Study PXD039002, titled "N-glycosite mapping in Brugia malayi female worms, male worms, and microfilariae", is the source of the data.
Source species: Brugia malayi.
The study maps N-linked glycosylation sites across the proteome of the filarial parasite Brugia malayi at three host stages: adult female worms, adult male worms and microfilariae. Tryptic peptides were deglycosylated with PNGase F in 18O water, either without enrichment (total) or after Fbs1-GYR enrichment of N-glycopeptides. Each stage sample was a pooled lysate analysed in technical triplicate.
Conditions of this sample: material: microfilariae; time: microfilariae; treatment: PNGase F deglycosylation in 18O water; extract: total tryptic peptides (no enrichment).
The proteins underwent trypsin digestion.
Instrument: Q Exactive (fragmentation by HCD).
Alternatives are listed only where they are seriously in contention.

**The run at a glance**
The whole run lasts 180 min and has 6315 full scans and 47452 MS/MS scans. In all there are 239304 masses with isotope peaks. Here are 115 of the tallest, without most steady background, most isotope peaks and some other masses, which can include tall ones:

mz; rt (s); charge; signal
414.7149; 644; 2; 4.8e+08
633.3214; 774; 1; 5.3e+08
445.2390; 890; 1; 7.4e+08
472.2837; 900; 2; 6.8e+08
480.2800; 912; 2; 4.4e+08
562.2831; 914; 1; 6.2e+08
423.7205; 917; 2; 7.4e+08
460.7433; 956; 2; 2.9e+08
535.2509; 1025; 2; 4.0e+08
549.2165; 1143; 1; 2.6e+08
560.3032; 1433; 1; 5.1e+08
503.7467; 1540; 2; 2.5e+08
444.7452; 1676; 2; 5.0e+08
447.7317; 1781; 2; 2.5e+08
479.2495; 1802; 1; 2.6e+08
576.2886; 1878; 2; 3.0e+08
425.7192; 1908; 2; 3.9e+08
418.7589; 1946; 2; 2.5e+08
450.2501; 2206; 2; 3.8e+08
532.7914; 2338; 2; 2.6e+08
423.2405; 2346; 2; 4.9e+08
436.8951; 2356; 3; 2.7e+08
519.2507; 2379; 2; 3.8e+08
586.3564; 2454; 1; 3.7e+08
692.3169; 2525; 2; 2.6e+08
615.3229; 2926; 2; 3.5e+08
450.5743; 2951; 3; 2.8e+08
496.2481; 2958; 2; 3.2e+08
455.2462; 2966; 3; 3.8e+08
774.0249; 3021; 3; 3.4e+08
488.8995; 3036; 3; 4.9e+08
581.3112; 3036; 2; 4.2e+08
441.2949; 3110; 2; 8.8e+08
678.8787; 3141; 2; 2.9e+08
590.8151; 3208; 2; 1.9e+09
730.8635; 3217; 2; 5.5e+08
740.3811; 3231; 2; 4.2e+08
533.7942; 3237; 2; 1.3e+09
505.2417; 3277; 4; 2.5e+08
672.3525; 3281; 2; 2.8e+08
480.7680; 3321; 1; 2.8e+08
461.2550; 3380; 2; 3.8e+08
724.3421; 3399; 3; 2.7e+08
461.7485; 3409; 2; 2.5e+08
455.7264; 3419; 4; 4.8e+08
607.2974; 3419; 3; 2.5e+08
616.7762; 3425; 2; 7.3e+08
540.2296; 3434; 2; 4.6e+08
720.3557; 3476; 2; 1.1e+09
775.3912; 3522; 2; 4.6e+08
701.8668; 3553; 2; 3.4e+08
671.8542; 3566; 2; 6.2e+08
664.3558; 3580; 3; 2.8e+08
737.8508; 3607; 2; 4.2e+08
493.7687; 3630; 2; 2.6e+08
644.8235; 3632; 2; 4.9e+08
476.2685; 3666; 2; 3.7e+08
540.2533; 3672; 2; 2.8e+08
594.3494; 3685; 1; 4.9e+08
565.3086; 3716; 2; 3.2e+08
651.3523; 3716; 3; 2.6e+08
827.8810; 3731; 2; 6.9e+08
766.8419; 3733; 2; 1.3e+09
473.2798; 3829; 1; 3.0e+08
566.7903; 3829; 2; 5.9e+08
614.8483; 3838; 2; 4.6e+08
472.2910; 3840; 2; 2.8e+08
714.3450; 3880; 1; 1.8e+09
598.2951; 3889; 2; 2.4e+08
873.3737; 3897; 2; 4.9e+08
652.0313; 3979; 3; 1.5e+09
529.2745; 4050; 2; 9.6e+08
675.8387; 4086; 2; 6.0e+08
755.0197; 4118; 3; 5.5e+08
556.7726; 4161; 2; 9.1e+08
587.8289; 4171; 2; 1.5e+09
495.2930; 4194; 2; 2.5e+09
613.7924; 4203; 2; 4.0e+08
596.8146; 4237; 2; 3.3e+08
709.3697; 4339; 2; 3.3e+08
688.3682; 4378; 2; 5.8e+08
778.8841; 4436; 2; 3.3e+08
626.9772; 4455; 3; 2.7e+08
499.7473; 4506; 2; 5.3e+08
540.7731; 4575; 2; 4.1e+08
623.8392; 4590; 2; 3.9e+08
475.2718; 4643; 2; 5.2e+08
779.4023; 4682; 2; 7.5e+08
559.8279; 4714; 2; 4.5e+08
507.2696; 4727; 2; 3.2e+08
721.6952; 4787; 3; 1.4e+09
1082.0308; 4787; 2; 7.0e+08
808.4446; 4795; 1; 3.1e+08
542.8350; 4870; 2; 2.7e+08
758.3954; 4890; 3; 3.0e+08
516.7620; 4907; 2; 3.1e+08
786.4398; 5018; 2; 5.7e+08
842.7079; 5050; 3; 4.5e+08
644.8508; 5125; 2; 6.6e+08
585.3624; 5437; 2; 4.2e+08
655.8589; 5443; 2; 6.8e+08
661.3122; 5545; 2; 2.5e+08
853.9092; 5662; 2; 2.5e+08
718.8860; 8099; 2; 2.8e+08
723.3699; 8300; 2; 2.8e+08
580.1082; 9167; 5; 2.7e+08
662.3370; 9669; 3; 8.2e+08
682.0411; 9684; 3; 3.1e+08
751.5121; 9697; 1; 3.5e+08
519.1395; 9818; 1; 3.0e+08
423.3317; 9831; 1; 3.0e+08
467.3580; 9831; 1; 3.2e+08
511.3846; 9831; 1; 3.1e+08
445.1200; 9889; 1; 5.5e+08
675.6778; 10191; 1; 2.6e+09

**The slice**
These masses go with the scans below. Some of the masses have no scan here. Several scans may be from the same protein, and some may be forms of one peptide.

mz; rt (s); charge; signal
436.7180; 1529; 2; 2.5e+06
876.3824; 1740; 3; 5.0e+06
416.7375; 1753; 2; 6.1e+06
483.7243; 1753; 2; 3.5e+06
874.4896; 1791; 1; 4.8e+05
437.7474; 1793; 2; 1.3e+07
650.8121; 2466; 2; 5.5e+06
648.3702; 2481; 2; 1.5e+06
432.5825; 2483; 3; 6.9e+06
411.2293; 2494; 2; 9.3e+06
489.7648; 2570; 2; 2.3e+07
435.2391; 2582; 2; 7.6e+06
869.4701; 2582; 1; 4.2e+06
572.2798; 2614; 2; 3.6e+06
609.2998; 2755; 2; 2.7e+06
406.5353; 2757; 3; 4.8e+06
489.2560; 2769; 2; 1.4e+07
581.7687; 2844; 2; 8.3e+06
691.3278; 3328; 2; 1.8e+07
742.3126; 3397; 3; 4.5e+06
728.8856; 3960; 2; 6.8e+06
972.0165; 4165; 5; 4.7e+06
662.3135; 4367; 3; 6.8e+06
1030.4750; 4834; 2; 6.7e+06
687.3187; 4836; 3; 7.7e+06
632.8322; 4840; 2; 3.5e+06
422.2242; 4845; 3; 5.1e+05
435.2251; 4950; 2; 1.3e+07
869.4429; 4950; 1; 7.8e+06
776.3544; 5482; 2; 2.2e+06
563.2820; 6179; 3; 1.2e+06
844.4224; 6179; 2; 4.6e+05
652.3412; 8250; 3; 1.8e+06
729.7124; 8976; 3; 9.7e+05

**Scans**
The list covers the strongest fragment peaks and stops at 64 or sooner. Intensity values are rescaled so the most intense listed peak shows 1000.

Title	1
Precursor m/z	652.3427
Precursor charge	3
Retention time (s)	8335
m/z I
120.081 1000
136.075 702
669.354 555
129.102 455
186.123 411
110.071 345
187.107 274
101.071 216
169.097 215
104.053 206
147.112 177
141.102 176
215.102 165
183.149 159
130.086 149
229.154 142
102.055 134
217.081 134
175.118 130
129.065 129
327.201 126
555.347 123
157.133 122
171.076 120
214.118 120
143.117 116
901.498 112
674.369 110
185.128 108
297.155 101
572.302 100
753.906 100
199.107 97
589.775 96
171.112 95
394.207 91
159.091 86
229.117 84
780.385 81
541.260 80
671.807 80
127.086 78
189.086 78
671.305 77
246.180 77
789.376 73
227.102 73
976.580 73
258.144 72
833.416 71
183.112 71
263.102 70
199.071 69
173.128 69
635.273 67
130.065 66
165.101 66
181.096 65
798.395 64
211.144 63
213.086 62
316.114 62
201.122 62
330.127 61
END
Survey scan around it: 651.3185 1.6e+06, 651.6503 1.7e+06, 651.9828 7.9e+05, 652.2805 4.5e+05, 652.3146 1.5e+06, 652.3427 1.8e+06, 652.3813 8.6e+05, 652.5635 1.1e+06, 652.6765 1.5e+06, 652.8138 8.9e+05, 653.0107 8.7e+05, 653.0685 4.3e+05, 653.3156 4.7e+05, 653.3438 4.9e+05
Candidate sequences: {"NVFDEAILAALEPPAQEK": "90%"}
Peaks accounted for: y1 at 147.112, y5 at 572.302, y6 at 669.354, y7 at 798.395, b2 at 214.118, b7 at 789.376, y1-H2O at 129.102, y1-NH3 at 130.086, y2-H2O at 258.144, y7-H2O at 780.385, a2 at 186.123, int(PAQ) at 297.155, int(DEA) at 316.114, int(PPAQ) at 394.207, Q immonium at 101.071, E immonium at 102.055, F immonium at 120.081

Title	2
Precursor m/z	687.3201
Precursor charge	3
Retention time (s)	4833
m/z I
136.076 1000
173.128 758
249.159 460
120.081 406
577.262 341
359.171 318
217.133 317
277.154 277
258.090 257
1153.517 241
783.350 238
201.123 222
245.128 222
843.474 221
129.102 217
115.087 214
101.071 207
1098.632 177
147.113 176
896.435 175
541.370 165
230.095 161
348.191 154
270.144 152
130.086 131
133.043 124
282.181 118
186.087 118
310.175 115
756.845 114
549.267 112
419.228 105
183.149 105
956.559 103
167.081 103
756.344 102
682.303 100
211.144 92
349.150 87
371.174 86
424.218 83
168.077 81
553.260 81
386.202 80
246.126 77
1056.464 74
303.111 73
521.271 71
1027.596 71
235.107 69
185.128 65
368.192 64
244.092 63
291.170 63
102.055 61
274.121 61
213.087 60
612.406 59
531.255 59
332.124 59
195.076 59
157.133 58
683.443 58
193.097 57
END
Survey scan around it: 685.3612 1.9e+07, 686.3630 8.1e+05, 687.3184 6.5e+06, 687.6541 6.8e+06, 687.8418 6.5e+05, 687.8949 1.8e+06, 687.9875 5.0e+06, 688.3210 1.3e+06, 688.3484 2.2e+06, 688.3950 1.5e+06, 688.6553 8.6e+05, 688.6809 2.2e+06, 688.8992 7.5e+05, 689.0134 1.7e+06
Candidate sequences: {"SLQGYPFNPC[+57.0215]LTEENYK": "99%"}
Peaks accounted for: y1 at 147.113, y2 at 310.175, y3 at 424.218, y4 at 553.260, y5 at 682.303, y6 at 783.350, y7 at 896.435, y8 at 1056.464, y9 at 1153.517, y9^2+ at 577.262, y12^2+ at 756.344, b2 at 201.123, b4 at 386.202, b5 at 549.267, y1-H2O at 129.102, y1-NH3 at 130.086, b4-H2O at 368.192, b5-H2O at 531.255, a2 at 173.128, a5 at 521.271, int(QG) at 186.087, int(PF-CO) at 217.133, int(PC[+57.0215]-CO) at 230.095, int(EN) at 244.092, int(PF) at 245.128, int(C[+57.0215]L-CO) at 246.126, int(PC[+57.0215]) at 258.090, int(C[+57.0215]L) at 274.121, int(QGY) at 349.150, int(PFN) at 359.171, int(PC[+57.0215]L) at 371.174, Q immonium at 101.071, E immonium at 102.055, F immonium at 120.081, C(cam) immonium at 133.043, Y immonium at 136.076, y12^2+ isotope at 756.845

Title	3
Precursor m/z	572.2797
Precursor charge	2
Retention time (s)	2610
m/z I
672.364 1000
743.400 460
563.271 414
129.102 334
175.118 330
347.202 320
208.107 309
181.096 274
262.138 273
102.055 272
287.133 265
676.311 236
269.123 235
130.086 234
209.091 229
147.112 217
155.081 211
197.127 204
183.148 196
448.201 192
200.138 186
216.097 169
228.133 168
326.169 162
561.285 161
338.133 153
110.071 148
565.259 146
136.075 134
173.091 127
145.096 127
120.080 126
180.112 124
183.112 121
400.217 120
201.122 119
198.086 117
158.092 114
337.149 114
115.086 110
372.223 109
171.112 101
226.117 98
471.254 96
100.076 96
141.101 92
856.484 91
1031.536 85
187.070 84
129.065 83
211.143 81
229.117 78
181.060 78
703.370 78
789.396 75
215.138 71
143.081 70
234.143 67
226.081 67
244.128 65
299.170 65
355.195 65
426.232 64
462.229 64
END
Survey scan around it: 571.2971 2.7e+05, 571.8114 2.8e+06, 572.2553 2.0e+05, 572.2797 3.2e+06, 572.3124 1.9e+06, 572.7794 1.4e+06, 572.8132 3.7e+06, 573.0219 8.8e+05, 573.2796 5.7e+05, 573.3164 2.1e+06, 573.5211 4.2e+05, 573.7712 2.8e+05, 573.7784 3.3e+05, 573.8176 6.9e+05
Candidate sequences: {"QPEIDLGEDK": "99%"}
Peaks accounted for: y1 at 147.112, y2 at 262.138, y4 at 448.201, y5 at 561.285, y6 at 676.311, y7 at 789.396, b2 at 226.117, y1-H2O at 129.102, y1-NH3 at 130.086, y2-H2O at 244.128, b2-H2O at 208.107, b2-NH3 at 209.091, b3-H2O at 337.149, b3-NH3 at 338.133, b5-H2O at 565.259, precursor-H2O^2+ at 563.271, E immonium at 102.055

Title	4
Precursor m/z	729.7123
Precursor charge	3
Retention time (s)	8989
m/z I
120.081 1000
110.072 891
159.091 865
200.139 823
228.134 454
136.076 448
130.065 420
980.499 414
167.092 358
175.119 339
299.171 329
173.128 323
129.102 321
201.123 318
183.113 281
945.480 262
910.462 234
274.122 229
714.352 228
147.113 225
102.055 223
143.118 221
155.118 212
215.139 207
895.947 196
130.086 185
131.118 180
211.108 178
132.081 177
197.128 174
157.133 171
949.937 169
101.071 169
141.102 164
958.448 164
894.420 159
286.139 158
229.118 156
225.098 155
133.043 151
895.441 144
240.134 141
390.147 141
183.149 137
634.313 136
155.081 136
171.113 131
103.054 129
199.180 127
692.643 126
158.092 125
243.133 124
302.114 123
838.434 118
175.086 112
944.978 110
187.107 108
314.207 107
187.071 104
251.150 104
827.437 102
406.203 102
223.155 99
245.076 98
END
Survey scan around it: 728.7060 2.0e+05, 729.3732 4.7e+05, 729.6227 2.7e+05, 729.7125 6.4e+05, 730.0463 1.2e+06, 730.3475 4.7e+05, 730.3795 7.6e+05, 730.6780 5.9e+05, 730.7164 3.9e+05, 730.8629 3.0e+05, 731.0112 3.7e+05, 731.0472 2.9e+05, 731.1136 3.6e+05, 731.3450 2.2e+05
Candidate sequences: {"NLAVDWLTNHLYIVESGSR": "90%"}
Peaks accounted for: y1 at 175.119, y4 at 406.203, y6 at 634.313, y8 at 910.462, y15^2+ at 895.441, y16^2+ at 944.978, y17^2+ at 980.499, b2 at 228.134, b3 at 299.171, y1-NH3 at 158.092, b2-NH3 at 211.108, a2 at 200.139, int(AVD) at 286.139, E immonium at 102.055, H immonium at 110.072, Y immonium at 136.076, W immonium at 159.091, y15^2+ isotope at 895.947

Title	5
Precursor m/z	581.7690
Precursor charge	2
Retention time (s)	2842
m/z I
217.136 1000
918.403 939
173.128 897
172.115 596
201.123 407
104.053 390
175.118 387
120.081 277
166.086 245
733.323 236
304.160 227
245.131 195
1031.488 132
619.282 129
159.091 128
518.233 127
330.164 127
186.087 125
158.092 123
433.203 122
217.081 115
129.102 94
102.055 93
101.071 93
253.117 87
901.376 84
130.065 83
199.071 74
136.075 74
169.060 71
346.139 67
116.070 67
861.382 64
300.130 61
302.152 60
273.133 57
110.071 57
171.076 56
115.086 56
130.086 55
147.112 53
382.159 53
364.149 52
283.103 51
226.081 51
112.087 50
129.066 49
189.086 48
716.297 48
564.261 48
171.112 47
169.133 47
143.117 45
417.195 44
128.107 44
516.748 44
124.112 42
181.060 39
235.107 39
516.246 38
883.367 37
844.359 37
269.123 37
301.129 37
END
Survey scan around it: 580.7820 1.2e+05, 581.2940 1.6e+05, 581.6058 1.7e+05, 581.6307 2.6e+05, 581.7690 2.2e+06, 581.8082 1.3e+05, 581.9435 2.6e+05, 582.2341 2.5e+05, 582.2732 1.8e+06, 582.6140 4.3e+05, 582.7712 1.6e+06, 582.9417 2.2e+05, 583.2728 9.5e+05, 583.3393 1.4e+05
Candidate sequences: {"MLGQNWEER": "99%"}
Peaks accounted for: y1 at 175.118, y2 at 304.160, y3 at 433.203, y4 at 619.282, y5 at 733.323, y6 at 861.382, y7 at 918.403, y8 at 1031.488, y8^2+ at 516.246, b2 at 245.131, b3 at 302.152, y1-NH3 at 158.092, y5-NH3 at 716.297, y6-NH3 at 844.359, y7-NH3 at 901.376, a2 at 217.136, int(LG-CO) at 143.117, int(LG) at 171.112, int(GQ) at 186.087, int(NW-CO) at 273.133, int(GQN) at 300.130, int(NW) at 301.129, Q immonium at 101.071, E immonium at 102.055, M immonium at 104.053, R-NH3 immonium at 112.087, W immonium at 159.091, y8^2+ isotope at 516.748

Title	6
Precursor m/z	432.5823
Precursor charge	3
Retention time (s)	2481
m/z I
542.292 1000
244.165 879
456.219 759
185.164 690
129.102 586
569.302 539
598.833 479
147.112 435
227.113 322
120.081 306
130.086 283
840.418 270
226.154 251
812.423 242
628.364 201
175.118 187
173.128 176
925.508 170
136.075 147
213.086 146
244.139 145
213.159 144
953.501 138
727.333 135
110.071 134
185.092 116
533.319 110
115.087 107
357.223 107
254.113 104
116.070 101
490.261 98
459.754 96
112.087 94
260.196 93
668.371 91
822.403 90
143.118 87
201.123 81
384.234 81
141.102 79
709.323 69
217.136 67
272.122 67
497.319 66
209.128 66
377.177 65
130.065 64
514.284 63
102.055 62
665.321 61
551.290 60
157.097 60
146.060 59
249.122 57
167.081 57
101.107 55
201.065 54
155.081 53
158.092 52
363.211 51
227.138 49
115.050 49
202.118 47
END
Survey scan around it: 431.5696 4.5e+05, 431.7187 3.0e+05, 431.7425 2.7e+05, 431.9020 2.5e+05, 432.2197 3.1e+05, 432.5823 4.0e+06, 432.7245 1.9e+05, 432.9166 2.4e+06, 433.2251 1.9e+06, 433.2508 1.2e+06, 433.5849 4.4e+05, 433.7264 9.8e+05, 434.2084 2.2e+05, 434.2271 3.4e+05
Candidate sequences: {"VLSRPDPSSLPK": "90%"}
Peaks accounted for: y1 at 147.112, y2 at 244.165, y6 at 628.364, y10^2+ at 542.292, y11^2+ at 598.833, b2 at 213.159, b6 at 668.371, y1-H2O at 129.102, y1-NH3 at 130.086, y2-H2O at 226.154, y2-NH3 at 227.138, y5-NH3 at 514.284, y9-NH3^2+ at 490.261, a2 at 185.164, int(PSS-H2O) at 254.113, int(PSS) at 272.122, int(LSR) at 357.223, int(SRPD) at 456.219, K immonium at 101.107, R-NH3 immonium at 112.087

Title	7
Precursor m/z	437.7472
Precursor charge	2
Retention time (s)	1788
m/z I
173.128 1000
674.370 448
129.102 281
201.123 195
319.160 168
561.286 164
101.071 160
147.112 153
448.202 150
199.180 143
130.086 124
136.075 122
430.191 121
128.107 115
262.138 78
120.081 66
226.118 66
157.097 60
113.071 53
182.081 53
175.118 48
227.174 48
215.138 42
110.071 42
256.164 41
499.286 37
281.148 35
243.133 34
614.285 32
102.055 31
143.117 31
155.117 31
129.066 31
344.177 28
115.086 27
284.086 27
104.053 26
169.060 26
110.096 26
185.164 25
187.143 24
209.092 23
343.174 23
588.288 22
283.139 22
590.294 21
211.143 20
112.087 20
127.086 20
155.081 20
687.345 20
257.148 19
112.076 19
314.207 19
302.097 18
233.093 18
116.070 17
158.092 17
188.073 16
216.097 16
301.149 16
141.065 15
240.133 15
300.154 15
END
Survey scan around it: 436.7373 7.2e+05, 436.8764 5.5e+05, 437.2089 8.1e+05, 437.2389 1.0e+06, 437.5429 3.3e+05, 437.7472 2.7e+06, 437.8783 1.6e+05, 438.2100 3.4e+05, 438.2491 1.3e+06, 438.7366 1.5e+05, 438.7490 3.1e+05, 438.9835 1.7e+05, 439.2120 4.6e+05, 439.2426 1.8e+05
Candidate sequences: {"TVIIEGDK": "99%"}
Peaks accounted for: y1 at 147.112, y2 at 262.138, y3 at 319.160, y4 at 448.202, y5 at 561.286, y5^2+ at 281.148, y6 at 674.370, b2 at 201.123, b3 at 314.207, y1-H2O at 129.102, y1-NH3 at 130.086, y3-H2O at 301.149, y4-H2O at 430.191, a2 at 173.128, int(II-CO) at 199.180, int(IE-CO) at 215.138, int(II) at 227.174, int(IE) at 243.133, int(EGD-H2O) at 284.086, int(IEG) at 300.154, int(EGD) at 302.097, E immonium at 102.055

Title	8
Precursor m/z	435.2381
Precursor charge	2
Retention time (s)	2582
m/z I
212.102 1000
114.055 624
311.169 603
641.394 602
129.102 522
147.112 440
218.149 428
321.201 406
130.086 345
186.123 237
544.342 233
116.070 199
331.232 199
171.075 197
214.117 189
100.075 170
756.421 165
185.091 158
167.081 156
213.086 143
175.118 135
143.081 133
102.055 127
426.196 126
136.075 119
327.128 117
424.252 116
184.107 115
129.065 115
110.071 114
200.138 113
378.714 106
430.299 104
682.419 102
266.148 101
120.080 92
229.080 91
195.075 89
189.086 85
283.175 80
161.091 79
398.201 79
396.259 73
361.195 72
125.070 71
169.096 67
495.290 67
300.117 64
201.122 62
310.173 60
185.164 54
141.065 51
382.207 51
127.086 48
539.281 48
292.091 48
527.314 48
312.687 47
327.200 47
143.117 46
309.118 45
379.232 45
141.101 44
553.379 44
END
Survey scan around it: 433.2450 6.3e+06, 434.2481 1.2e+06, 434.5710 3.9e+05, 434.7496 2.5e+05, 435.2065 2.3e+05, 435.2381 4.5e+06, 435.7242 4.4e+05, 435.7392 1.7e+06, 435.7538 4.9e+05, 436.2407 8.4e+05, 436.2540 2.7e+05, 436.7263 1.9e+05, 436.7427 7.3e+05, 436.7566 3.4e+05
Candidate sequences: {"[+42.0106]-ADPNVIAK": "99%"}
Peaks accounted for: y1 at 147.112, y2 at 218.149, y3 at 331.232, y4 at 430.299, y5 at 544.342, y6 at 641.394, y6^2+ at 321.201, y7 at 756.421, y7^2+ at 378.714, b1 at 114.055, b2 at 229.080, y1-H2O at 129.102, y1-NH3 at 130.086, y2-H2O at 200.138, y2-NH3 at 201.122, y5-NH3 at 527.314, y6-NH3^2+ at 312.687, int(PNV) at 311.169, int(DPN) at 327.128, int(NVI) at 327.200, int(PNVI) at 424.252, int(DPNV) at 426.196, int(PNVIA) at 495.290

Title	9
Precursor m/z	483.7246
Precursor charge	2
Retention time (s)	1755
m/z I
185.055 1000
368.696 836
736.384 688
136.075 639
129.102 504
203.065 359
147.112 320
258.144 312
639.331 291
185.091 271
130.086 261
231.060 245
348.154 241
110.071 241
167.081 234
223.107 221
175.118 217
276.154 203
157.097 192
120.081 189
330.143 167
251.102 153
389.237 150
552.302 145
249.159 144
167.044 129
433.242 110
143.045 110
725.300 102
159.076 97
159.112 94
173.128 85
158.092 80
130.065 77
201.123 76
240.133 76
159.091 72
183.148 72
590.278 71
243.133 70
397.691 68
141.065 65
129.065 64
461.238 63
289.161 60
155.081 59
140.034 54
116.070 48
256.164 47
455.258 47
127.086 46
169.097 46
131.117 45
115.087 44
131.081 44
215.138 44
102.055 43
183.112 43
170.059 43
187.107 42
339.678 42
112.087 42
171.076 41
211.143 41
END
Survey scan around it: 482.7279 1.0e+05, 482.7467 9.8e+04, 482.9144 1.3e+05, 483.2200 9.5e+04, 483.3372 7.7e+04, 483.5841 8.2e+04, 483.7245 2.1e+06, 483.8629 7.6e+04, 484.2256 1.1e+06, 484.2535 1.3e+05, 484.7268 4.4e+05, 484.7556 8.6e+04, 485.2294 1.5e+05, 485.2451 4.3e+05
Candidate sequences: {"DDPSYIEK": "99%"}
Peaks accounted for: y1 at 147.112, y2 at 276.154, y3 at 389.237, y4 at 552.302, y5 at 639.331, y6 at 736.384, y6^2+ at 368.696, b2 at 231.060, y1-H2O at 129.102, y1-NH3 at 130.086, y2-H2O at 258.144, a2 at 203.065, int(PS-CO) at 157.097, int(PS-H2O) at 167.081, int(PS) at 185.091, int(IE-CO) at 215.138, int(SY-CO) at 223.107, int(IE) at 243.133, int(SY) at 251.102, int(PSY-H2O) at 330.143, int(PSY) at 348.154, int(PSYI) at 461.238, int(PSYIE) at 590.278, E immonium at 102.055, Y immonium at 136.075

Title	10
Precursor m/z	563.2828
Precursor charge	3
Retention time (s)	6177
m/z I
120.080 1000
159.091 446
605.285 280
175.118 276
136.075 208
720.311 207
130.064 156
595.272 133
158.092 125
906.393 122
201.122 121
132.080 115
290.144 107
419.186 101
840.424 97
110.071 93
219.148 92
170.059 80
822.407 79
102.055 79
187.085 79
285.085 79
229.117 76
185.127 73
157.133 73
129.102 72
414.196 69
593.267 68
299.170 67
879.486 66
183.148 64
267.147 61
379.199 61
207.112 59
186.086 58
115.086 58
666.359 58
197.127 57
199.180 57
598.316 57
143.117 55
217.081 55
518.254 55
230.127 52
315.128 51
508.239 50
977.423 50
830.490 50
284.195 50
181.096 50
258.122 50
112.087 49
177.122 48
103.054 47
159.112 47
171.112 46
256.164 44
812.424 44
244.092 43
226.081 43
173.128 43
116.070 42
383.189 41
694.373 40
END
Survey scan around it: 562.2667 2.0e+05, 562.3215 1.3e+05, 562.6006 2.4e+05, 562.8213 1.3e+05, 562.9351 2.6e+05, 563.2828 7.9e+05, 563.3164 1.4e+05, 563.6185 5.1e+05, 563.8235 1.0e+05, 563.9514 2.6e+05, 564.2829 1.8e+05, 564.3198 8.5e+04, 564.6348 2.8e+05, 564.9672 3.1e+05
Candidate sequences: {"VENAIALAWDSVEDR": "99%"}
Peaks accounted for: y1 at 175.118, y2 at 290.144, y3 at 419.186, y4 at 518.254, y5 at 605.285, y6 at 720.311, y7 at 906.393, y8 at 977.423, b2 at 229.117, b4 at 414.196, b6 at 598.316, y1-NH3 at 158.092, b7-NH3 at 694.373, a2 at 201.122, int(AIA) at 256.164, int(NAI) at 299.170, int(ENA) at 315.128, E immonium at 102.055, R-NH3 immonium at 112.087, W immonium at 159.091

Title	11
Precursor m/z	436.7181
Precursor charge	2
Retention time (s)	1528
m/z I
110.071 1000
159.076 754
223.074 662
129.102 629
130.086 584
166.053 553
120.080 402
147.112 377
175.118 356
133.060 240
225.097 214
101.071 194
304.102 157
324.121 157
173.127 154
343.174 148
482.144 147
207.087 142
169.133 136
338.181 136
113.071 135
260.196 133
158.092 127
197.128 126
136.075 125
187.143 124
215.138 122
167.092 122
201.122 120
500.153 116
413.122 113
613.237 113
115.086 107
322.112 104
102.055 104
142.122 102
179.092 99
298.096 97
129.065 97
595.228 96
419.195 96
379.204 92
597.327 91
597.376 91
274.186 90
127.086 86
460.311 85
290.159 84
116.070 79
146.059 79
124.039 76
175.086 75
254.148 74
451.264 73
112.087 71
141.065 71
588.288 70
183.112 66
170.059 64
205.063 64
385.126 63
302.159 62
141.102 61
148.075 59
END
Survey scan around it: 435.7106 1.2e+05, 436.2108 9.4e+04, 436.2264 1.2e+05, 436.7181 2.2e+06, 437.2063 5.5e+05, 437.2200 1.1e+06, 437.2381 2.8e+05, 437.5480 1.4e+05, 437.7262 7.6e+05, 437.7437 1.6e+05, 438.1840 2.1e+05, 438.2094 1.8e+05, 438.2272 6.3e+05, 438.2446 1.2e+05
Candidate sequences: {"DC[+57.0215]HSLLK": "99%"}
Peaks accounted for: y1 at 147.112, y2 at 260.196, y4 at 460.311, y5 at 597.376, y6^2+ at 379.204, b3 at 413.122, b4 at 500.153, b5 at 613.237, y1-H2O at 129.102, y1-NH3 at 130.086, b4-H2O at 482.144, b5-H2O at 595.228, a3 at 385.126, int(HSL) at 338.181, int(HSLL) at 451.264, H immonium at 110.071

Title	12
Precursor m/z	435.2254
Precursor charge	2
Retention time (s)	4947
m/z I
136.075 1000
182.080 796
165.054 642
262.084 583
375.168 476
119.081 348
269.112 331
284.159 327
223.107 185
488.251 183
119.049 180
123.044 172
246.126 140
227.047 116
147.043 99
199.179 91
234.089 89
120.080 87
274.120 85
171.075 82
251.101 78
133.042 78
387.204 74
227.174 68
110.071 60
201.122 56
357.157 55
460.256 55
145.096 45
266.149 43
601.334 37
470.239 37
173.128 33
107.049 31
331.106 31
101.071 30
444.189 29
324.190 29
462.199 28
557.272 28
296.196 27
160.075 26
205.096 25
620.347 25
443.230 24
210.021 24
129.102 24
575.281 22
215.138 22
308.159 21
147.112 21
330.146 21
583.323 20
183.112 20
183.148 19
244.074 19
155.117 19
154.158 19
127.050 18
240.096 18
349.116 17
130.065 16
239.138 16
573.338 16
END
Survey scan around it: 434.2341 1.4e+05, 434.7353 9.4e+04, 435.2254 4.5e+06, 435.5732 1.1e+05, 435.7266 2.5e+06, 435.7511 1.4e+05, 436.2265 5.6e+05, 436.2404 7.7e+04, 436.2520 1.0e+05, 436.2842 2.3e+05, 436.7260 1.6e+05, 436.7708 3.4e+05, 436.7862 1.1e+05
Candidate sequences: {"TC[+57.0215]LLISY": "95%"}
Peaks accounted for: y1 at 182.080, y2 at 269.112, b2 at 262.084, b3 at 375.168, b4 at 488.251, b5 at 601.334, y2-H2O at 251.101, b2-H2O at 244.074, b3-H2O at 357.157, b4-H2O at 470.239, b5-H2O at 583.323, a2 at 234.089, a4 at 460.256, a5 at 573.338, int(IS-CO) at 173.128, int(IS-H2O) at 183.112, int(LL-CO) at 199.179, int(IS) at 201.122, int(LL) at 227.174, int(C[+57.0215]L-CO) at 246.126, int(C[+57.0215]L) at 274.120, int(C[+57.0215]LL) at 387.204, C(cam) immonium at 133.042, Y immonium at 136.075

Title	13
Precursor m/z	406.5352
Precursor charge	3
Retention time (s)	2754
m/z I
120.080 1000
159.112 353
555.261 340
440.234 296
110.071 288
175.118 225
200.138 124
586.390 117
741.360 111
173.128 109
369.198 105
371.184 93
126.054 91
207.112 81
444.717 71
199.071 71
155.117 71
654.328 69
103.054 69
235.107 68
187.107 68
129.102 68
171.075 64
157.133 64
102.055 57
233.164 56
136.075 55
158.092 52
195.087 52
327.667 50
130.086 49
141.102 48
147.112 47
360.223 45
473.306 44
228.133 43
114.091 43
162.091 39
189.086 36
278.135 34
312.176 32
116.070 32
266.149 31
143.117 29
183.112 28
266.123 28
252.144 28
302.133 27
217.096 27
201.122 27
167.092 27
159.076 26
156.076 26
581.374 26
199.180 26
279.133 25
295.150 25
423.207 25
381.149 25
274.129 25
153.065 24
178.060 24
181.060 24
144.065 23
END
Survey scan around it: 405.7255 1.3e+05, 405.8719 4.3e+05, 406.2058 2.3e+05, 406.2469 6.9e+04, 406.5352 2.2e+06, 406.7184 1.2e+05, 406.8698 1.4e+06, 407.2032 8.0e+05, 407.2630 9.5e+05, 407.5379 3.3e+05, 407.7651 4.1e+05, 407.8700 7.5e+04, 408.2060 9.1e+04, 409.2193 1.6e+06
Candidate sequences: {"ESLFSVDAGHR": "99%"}
Peaks accounted for: y1 at 175.118, y2 at 312.176, y3 at 369.198, y4 at 440.234, y5 at 555.261, y5^2+ at 278.135, y6 at 654.328, y6^2+ at 327.667, y7 at 741.360, y7^2+ at 371.184, y8^2+ at 444.717, y1-NH3 at 158.092, y2-NH3 at 295.150, y4-NH3 at 423.207, b2-H2O at 199.071, a1 at 102.055, a2 at 189.086, int(SV-CO) at 159.112, int(GH-CO) at 167.092, int(SL-CO) at 173.128, int(SL-H2O) at 183.112, int(SV) at 187.107, int(GH) at 195.087, int(SL) at 201.122, int(FS-CO) at 207.112, int(FS-H2O) at 217.096, int(FS) at 235.107, int(AGH) at 266.123, int(SVD) at 302.133, int(DAGH) at 381.149, H immonium at 110.071, F immonium at 120.080

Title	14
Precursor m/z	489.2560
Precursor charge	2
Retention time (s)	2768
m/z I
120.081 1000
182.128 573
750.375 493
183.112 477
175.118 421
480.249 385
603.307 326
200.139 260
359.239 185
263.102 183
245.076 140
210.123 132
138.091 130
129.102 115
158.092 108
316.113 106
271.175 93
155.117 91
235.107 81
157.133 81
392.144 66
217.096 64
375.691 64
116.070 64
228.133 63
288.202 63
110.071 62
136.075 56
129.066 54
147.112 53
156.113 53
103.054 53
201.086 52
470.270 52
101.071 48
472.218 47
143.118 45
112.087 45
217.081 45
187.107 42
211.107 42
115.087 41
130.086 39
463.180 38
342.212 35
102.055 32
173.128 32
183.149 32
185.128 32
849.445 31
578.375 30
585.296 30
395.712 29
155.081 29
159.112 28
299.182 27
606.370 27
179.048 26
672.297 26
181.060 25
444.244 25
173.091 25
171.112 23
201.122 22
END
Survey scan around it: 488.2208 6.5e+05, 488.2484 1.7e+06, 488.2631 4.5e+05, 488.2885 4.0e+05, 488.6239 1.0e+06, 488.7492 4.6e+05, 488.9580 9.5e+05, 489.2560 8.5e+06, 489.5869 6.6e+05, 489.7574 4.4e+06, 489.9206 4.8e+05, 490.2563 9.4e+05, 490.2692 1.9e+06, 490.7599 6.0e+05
Candidate sequences: {"QVFDEAIR": "99%"}
Peaks accounted for: y1 at 175.118, y2 at 288.202, y3 at 359.239, y5 at 603.307, y6 at 750.375, y6^2+ at 375.691, y7 at 849.445, b2 at 228.133, y1-NH3 at 158.092, y2-NH3 at 271.175, y3-NH3 at 342.212, y4-H2O at 470.270, y5-H2O at 585.296, b2-H2O at 210.123, b2-NH3 at 211.107, b4-H2O at 472.218, b6-H2O at 672.297, a1 at 101.071, a2 at 200.139, precursor-H2O^2+ at 480.249, int(AI-CO) at 157.133, int(EA-CO) at 173.091, int(AI) at 185.128, int(EA) at 201.086, int(DE-CO) at 217.081, int(FD-CO) at 235.107, int(DE) at 245.076, int(FD) at 263.102, int(DEA) at 316.113, int(FDE) at 392.144, int(FDEA) at 463.180, E immonium at 102.055, R-NH3 immonium at 112.087, F immonium at 120.081

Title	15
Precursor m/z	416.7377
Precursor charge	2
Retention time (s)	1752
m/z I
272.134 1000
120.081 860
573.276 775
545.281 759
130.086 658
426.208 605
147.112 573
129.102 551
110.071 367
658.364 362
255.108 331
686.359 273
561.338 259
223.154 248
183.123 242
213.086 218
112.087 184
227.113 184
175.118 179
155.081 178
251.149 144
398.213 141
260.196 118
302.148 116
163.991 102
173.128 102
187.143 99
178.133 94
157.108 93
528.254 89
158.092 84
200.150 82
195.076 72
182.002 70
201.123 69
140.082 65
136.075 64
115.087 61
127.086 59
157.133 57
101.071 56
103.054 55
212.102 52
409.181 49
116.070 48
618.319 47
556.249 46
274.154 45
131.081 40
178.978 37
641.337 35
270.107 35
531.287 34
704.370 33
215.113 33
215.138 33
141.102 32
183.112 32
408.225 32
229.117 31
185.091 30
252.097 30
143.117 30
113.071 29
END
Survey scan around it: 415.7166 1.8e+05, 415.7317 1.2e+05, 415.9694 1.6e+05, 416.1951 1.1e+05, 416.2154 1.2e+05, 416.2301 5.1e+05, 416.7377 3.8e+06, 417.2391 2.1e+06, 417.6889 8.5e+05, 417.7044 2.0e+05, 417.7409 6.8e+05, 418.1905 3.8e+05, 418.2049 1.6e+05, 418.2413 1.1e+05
Candidate sequences: {"RDPGFLK": "95%"}
Peaks accounted for: y1 at 147.112, y2 at 260.196, y5 at 561.338, b2 at 272.134, b4 at 426.208, b5 at 573.276, b6 at 686.359, y1-H2O at 129.102, y1-NH3 at 130.086, b2-NH3 at 255.108, b4-NH3 at 409.181, b5-NH3 at 556.249, a4 at 398.213, a5 at 545.281, a6 at 658.364, precursor-NH3^2+ at 408.225, int(PG-CO) at 127.086, int(PG) at 155.081, int(DP-CO) at 185.091, int(DP) at 213.086, int(DPG) at 270.107, int(PGF) at 302.148, R-NH3 immonium at 112.087, F immonium at 120.081

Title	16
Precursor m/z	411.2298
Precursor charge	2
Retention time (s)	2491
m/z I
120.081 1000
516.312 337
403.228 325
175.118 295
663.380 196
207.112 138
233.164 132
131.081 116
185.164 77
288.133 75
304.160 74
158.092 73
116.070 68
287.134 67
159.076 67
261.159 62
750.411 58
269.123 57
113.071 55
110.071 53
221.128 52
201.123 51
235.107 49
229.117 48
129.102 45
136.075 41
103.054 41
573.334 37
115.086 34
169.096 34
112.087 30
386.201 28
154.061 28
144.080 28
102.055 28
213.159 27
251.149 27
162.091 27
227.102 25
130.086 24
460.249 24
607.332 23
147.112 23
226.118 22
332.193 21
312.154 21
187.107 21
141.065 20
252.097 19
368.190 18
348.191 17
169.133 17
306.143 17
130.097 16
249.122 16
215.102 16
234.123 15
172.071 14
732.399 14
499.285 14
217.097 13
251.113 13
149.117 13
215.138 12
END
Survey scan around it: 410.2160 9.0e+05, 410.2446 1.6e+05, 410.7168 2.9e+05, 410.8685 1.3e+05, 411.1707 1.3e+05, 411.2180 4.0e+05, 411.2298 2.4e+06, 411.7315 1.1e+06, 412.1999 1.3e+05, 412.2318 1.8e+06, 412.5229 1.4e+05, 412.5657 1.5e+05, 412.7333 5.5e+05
Candidate sequences: {"ASFLVER": "99%"}
Peaks accounted for: y1 at 175.118, y2 at 304.160, y3 at 403.228, y4 at 516.312, y5 at 663.380, y5^2+ at 332.193, y6 at 750.411, b2 at 159.076, b3 at 306.143, y1-NH3 at 158.092, y2-NH3 at 287.134, y3-NH3 at 386.201, y4-NH3 at 499.285, y6-H2O at 732.399, b2-H2O at 141.065, b3-H2O at 288.133, a2 at 131.081, int(LV-CO) at 185.164, int(VE-CO) at 201.123, int(SF-CO) at 207.112, int(LV) at 213.159, int(SF-H2O) at 217.097, int(VE) at 229.117, int(FL-CO) at 233.164, int(SF) at 235.107, int(FL) at 261.159, int(SFL) at 348.191, E immonium at 102.055, R-NH3 immonium at 112.087, F immonium at 120.081

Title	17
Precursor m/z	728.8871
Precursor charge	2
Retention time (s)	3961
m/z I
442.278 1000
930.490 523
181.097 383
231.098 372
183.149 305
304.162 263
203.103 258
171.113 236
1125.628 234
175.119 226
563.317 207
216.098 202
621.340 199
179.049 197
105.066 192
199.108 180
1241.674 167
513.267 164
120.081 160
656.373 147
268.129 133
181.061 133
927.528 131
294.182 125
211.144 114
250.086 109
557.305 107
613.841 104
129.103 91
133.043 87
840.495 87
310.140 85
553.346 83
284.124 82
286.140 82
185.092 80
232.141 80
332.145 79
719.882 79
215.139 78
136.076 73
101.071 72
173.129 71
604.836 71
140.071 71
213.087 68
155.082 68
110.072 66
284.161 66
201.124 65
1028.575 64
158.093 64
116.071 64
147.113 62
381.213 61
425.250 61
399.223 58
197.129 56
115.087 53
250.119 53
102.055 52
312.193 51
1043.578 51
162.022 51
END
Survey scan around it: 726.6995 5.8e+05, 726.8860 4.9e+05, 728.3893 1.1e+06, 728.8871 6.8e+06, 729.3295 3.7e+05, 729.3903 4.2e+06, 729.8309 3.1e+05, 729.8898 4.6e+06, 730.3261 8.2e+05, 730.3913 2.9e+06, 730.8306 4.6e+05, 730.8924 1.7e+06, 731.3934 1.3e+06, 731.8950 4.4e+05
Candidate sequences: {"TETPTSLAVDPIGR": "99%"}
Peaks accounted for: y1 at 175.119, y2 at 232.141, y4 at 442.278, y5 at 557.305, y6 at 656.373, y8 at 840.495, y9 at 927.528, y10 at 1028.575, y11 at 1125.628, y11^2+ at 563.317, y12^2+ at 613.841, b2 at 231.098, b3 at 332.145, y1-NH3 at 158.093, y4-NH3 at 425.250, y12-H2O^2+ at 604.836, b2-H2O at 213.087, a2 at 203.103, precursor-H2O^2+ at 719.882, int(PTS-H2O) at 268.129, int(PTS) at 286.140, int(PTSL) at 399.223, E immonium at 102.055

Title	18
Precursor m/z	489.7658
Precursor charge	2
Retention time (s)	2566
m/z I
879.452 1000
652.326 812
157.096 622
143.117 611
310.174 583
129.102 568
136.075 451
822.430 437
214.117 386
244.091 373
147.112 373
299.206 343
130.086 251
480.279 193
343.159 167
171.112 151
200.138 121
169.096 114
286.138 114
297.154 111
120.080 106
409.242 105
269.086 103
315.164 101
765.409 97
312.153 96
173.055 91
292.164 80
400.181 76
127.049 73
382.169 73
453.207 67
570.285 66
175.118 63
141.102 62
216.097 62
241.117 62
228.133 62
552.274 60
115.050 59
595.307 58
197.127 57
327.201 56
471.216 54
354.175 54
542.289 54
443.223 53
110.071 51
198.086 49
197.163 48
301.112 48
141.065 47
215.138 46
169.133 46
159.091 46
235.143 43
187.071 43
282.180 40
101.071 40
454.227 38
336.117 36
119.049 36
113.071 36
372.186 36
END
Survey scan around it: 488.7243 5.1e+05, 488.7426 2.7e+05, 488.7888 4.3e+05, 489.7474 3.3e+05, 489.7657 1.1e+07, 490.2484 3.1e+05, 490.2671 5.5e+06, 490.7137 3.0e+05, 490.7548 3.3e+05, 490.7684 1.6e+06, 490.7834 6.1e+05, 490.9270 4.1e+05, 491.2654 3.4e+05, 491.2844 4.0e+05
Candidate sequences: {"VGGIGDAVYK": "99%"}
Peaks accounted for: y1 at 147.112, y2 at 310.174, y3 at 409.242, y4 at 480.279, y5 at 595.307, y6 at 652.326, y7 at 765.409, y8 at 822.430, y9 at 879.452, b2 at 157.096, b3 at 214.117, b4 at 327.201, b7 at 570.285, y1-NH3 at 130.086, y2-H2O at 292.164, b7-H2O at 552.274, a2 at 129.102, a4 at 299.206, a7 at 542.289, int(GG) at 115.050, int(GI-CO) at 143.117, int(GI) at 171.112, int(GD) at 173.055, int(DA) at 187.071, int(GGI) at 228.133, int(GDA) at 244.091, int(IGD) at 286.138, int(GIGD) at 343.159, Y immonium at 136.075

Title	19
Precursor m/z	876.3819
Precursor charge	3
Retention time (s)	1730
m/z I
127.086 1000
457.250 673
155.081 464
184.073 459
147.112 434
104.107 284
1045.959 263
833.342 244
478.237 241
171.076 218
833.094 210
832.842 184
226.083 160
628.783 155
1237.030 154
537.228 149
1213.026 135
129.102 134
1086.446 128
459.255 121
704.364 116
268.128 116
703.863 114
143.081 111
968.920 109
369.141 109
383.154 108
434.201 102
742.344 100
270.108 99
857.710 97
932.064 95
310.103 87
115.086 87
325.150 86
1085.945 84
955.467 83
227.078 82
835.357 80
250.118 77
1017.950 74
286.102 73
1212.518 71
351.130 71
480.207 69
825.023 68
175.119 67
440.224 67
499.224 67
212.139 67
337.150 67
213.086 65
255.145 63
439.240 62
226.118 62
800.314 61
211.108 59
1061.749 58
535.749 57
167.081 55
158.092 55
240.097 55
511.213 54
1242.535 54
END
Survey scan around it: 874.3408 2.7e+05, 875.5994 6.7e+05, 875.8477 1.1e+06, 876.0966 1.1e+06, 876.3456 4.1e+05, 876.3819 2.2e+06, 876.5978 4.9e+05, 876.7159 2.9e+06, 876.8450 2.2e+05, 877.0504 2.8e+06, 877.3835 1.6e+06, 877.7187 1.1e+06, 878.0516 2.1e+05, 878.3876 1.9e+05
Candidate sequences: {"GPP[+15.9949]GPDGPP[+15.9949]GPP[+15.9949]GQDGEDGRP[+15.9949]GDQGPR": "35%"}
Peaks accounted for: y1 at 175.119, y4 at 457.250, y7 at 742.344, y9 at 955.467, y9^2+ at 478.237, y10^2+ at 535.749, y12^2+ at 628.783, y16^2+ at 835.357, y19^2+ at 968.920, y21^2+ at 1045.959, y25^2+ at 1237.030, y25^3+ at 825.023, b2 at 155.081, b3 at 268.128, b4 at 325.150, b6 at 537.228, b23^2+ at 1085.945, y1-NH3 at 158.092, y2-NH3 at 255.145, y4-H2O at 439.240, y4-NH3 at 440.224, b3-H2O at 250.118, a2 at 127.086, int(P[+15.9949]G-CO) at 143.081, int(P[+15.9949]G) at 171.076, int(PP[+15.9949]) at 211.108, int(PD) at 213.086, int(GPD) at 270.108, int(P[+15.9949]GD) at 286.102, int(P[+15.9949]GPD) at 383.154, int(PP[+15.9949]GPD) at 480.207, int(PP[+15.9949]GQD) at 511.213, b23^2+ isotope at 1086.446

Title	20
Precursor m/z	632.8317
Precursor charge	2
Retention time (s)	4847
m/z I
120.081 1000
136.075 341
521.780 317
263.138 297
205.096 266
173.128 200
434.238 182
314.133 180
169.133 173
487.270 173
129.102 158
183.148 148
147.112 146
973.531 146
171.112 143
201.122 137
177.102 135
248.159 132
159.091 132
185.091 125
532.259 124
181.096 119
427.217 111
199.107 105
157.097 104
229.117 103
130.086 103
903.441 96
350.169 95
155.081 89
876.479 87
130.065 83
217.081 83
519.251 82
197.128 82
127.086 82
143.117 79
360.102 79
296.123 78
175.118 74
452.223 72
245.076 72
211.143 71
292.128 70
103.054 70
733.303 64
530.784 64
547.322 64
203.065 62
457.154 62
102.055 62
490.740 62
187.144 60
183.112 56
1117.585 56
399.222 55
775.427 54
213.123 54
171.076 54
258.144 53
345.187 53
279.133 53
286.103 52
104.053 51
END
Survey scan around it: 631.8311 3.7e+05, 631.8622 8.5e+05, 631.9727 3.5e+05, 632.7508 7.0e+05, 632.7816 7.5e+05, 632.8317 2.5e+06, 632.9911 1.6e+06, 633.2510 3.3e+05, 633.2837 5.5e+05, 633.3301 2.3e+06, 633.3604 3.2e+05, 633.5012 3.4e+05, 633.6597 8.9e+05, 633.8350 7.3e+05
Candidate sequences: {"FGSPTDIIWTK": "99%"}
Peaks accounted for: y1 at 147.112, y2 at 248.159, y3 at 434.238, y4 at 547.322, y6 at 775.427, y7 at 876.479, y8 at 973.531, y8^2+ at 487.270, y9^2+ at 530.784, y10 at 1117.585, b2 at 205.096, b3 at 292.128, y1-H2O at 129.102, y1-NH3 at 130.086, y9-H2O^2+ at 521.780, a2 at 177.102, int(PTD-H2O) at 296.123, int(PTD) at 314.133, int(PTDI) at 427.217, F immonium at 120.081, W immonium at 159.091

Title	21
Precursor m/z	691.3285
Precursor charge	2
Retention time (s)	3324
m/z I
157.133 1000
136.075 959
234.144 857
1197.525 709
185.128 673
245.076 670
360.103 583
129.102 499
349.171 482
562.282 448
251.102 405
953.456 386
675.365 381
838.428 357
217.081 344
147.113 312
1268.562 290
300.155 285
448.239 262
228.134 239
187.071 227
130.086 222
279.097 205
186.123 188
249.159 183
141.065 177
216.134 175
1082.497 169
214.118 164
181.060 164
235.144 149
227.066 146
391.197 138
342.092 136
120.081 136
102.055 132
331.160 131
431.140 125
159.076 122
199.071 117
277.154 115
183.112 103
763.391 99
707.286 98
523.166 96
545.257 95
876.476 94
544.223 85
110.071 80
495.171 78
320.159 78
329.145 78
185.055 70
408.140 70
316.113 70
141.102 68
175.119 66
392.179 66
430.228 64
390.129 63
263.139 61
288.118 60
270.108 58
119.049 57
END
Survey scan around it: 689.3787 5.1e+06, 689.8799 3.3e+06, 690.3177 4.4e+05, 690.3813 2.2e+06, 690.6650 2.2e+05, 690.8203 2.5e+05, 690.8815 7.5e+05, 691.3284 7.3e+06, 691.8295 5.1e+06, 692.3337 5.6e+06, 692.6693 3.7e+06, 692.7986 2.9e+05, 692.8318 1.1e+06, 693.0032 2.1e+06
Candidate sequences: {"IADEDYLNVDSK": "99%"}
Peaks accounted for: y1 at 147.113, y2 at 234.144, y3 at 349.171, y4 at 448.239, y5 at 562.282, y6 at 675.365, y7 at 838.428, y8 at 953.456, y9 at 1082.497, y10 at 1197.525, y11 at 1268.562, b2 at 185.128, b3 at 300.155, b5 at 544.223, b6 at 707.286, y1-H2O at 129.102, y1-NH3 at 130.086, y2-H2O at 216.134, y3-H2O at 331.160, y4-H2O at 430.228, y5-NH3 at 545.257, a2 at 157.133, int(AD-CO) at 159.076, int(NV-CO) at 186.123, int(AD) at 187.071, int(NV) at 214.118, int(DE-CO) at 217.081, int(DE-H2O) at 227.066, int(LN) at 228.134, int(DE) at 245.076, int(YL-CO) at 249.159, int(DY-CO) at 251.102, int(YL) at 277.154, int(DY) at 279.097, int(ADE) at 316.113, int(NVD) at 329.145, int(DED-H2O) at 342.092, int(DED) at 360.103, int(EDY-H2O) at 390.129, int(YLN) at 391.197, int(DYL) at 392.179, int(EDY) at 408.140, int(ADED) at 431.140, int(DEDY) at 523.166, E immonium at 102.055, Y immonium at 136.075

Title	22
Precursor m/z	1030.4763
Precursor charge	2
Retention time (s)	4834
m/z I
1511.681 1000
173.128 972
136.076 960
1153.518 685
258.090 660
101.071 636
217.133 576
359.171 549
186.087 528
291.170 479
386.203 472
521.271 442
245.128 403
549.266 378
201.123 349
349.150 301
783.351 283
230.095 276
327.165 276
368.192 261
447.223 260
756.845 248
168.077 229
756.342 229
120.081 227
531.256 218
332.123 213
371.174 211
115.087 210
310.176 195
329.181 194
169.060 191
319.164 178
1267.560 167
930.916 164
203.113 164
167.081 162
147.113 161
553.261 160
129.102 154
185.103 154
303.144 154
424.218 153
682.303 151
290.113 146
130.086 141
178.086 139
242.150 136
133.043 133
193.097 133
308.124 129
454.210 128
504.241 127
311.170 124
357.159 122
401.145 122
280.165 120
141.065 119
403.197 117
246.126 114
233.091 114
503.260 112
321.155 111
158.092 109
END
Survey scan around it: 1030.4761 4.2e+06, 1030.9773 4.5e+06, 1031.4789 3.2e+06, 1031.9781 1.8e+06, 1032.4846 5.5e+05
Same neutral mass as scan 2, in a different charge state and at about the same time. Recurring here: scan 2's y1, y2, y3, y4, y5, y6, y9 and y12^2+.
Candidate sequences: {"SLQGYPFNPC[+57.0215]LTEENYK": "99%"}
Peaks accounted for: y1 at 147.113, y2 at 310.176, y3 at 424.218, y4 at 553.261, y5 at 682.303, y6 at 783.351, y9 at 1153.518, y10 at 1267.560, y12 at 1511.681, y12^2+ at 756.342, b2 at 201.123, b3 at 329.181, b4 at 386.203, b5 at 549.266, y1-H2O at 129.102, y1-NH3 at 130.086, b3-H2O at 311.170, b4-H2O at 368.192, b5-H2O at 531.256, a2 at 173.128, a5 at 521.271, int(QG-CO) at 158.092, int(QG) at 186.087, int(PF-CO) at 217.133, int(PC[+57.0215]-CO) at 230.095, int(LQ) at 242.150, int(PF) at 245.128, int(PC[+57.0215]) at 258.090, int(QGY) at 349.150, int(PFN) at 359.171, int(PC[+57.0215]L) at 371.174, Q immonium at 101.071, F immonium at 120.081, C(cam) immonium at 133.043, Y immonium at 136.076, y12^2+ isotope at 756.845

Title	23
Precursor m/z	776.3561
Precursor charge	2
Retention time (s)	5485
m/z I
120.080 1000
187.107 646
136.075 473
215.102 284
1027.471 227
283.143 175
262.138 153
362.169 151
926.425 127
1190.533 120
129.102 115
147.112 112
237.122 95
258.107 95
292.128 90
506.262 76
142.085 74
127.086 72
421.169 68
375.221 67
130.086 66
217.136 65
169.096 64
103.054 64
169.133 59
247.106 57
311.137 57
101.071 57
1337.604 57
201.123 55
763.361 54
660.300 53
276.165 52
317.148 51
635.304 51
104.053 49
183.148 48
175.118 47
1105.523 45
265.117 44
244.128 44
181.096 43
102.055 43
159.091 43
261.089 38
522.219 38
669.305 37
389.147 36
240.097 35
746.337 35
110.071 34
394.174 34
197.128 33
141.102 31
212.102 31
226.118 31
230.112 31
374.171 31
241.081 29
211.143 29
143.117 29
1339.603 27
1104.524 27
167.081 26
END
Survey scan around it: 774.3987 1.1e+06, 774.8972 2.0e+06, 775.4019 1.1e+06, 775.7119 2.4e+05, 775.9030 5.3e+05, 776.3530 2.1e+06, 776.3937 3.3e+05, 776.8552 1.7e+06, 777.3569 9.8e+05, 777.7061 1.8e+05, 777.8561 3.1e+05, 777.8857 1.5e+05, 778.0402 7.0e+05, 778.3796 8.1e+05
Candidate sequences: {"DVFYTYQEMIDK": "99%"}
Peaks accounted for: y1 at 147.112, y2 at 262.138, y3 at 375.221, y4 at 506.262, y5 at 635.304, y6 at 763.361, y7 at 926.425, y8 at 1027.471, y9 at 1190.533, y10 at 1337.604, y10^2+ at 669.305, b2 at 215.102, b3 at 362.169, y1-H2O at 129.102, y1-NH3 at 130.086, y2-H2O at 244.128, y6-NH3 at 746.337, y10-H2O^2+ at 660.300, a2 at 187.107, int(QE-CO) at 230.112, int(YT-CO) at 237.122, int(QE-H2O) at 240.097, int(YT-H2O) at 247.106, int(QE) at 258.107, int(EM) at 261.089, int(YT) at 265.117, int(FY-CO) at 283.143, int(YQ) at 292.128, int(FY) at 311.137, int(EMI) at 374.171, int(QEM) at 389.147, int(YQE) at 421.169, int(TYQE) at 522.219, Q immonium at 101.071, E immonium at 102.055, M immonium at 104.053, F immonium at 120.080, Y immonium at 136.075

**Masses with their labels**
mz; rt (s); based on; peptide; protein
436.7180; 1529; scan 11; DC[+57.0215]HSLLK; arginine kinase (A0A0H5S497)
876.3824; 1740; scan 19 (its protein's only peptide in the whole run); GPP[+15.9949]GPDGPP[+15.9949]GPP[+15.9949]GQDGEDGRP[+15.9949]GDQGPR (only a guess); bma-col-14, if the peptide is right (rests on one peptide)
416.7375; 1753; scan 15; RDPGFLK; bma-phb-2
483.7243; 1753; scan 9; DDPSYIEK; GTP-binding protein (Q86RA4)
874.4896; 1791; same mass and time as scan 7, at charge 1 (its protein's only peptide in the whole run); TVIIEGDK; Bm5133 (A0A0H5S8Q3) (rests on one peptide)
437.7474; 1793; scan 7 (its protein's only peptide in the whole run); TVIIEGDK; Bm5133 (A0A0H5S8Q3) (rests on one peptide)
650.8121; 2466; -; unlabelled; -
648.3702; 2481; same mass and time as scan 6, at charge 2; VLSRPDPSSLPK; bma-phb-2
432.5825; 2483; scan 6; VLSRPDPSSLPK; bma-phb-2
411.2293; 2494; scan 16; ASFLVER; bma-phb-2
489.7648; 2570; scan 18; VGGIGDAVYK; bma-phb-2
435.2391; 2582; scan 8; [+42.0106]-ADPNVIAK; arginine kinase (A0A0H5S497)
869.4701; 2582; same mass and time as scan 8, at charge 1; [+42.0106]-ADPNVIAK; arginine kinase (A0A0H5S497)
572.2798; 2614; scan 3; QPEIDLGEDK; arginine kinase (A0A0H5S497)
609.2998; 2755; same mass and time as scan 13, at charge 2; ESLFSVDAGHR; bma-phb-2
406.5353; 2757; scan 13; ESLFSVDAGHR; bma-phb-2
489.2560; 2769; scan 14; QVFDEAIR; a variant or close relative of GTP-binding protein (Q86RA4)
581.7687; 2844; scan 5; MLGQNWEER; bma-phb-2
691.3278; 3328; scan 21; IADEDYLNVDSK; bma-phb-2
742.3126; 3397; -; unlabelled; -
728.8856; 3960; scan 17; TETPTSLAVDPIGR; Bma-lrp-1
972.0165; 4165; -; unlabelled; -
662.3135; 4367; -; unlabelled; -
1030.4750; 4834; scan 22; SLQGYPFNPC[+57.0215]LTEENYK; arginine kinase (A0A0H5S497)
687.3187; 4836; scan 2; SLQGYPFNPC[+57.0215]LTEENYK; arginine kinase (A0A0H5S497)
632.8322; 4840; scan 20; FGSPTDIIWTK; Bma-lrp-1
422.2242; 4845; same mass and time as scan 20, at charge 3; FGSPTDIIWTK; Bma-lrp-1
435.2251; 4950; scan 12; TC[+57.0215]LLISY; GTP-binding protein (Q86RA4)
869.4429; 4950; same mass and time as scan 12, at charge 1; TC[+57.0215]LLISY; GTP-binding protein (Q86RA4)
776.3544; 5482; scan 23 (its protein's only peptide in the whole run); DVFYTYQEMIDK; Bma-cope-1 (rests on one peptide)
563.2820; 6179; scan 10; VENAIALAWDSVEDR; Bma-lrp-1
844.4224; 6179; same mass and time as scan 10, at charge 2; VENAIALAWDSVEDR; Bma-lrp-1
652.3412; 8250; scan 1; NVFDEAILAALEPPAQEK; GTP-binding protein (Q86RA4)
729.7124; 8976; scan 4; NLAVDWLTNHLYIVESGSR; Bma-lrp-1

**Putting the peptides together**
- Scans 1, 9, 12 and 14: 4 peptides of GTP-binding protein (Q86RA4) or of its close relatives.
- Scans 2, 3, 8, 11 and 22: 4 peptides of arginine kinase (Bm4166, A0A0H5S497). These scans cover residues 10-17, 30-36, 107-116 and 140-156 of its 366 residues.
- Scans 4, 10, 17 and 20: 4 peptides of BMA-LRP-1, isoform b (Bma-lrp-1, A0A1I9FZQ7). These scans cover residues 482-500, 635-645, 1521-1535 and 2256-2269 of its 4763 residues.
- Scans 5, 6, 13, 15, 16, 18 and 21: 7 peptides of Prohibitin (bma-phb-2, A0A0K0IZY5). These scans cover residues 31-41, 48-57, 100-111, 115-123, 202-208, 236-242 and 275-286 of its 291 residues.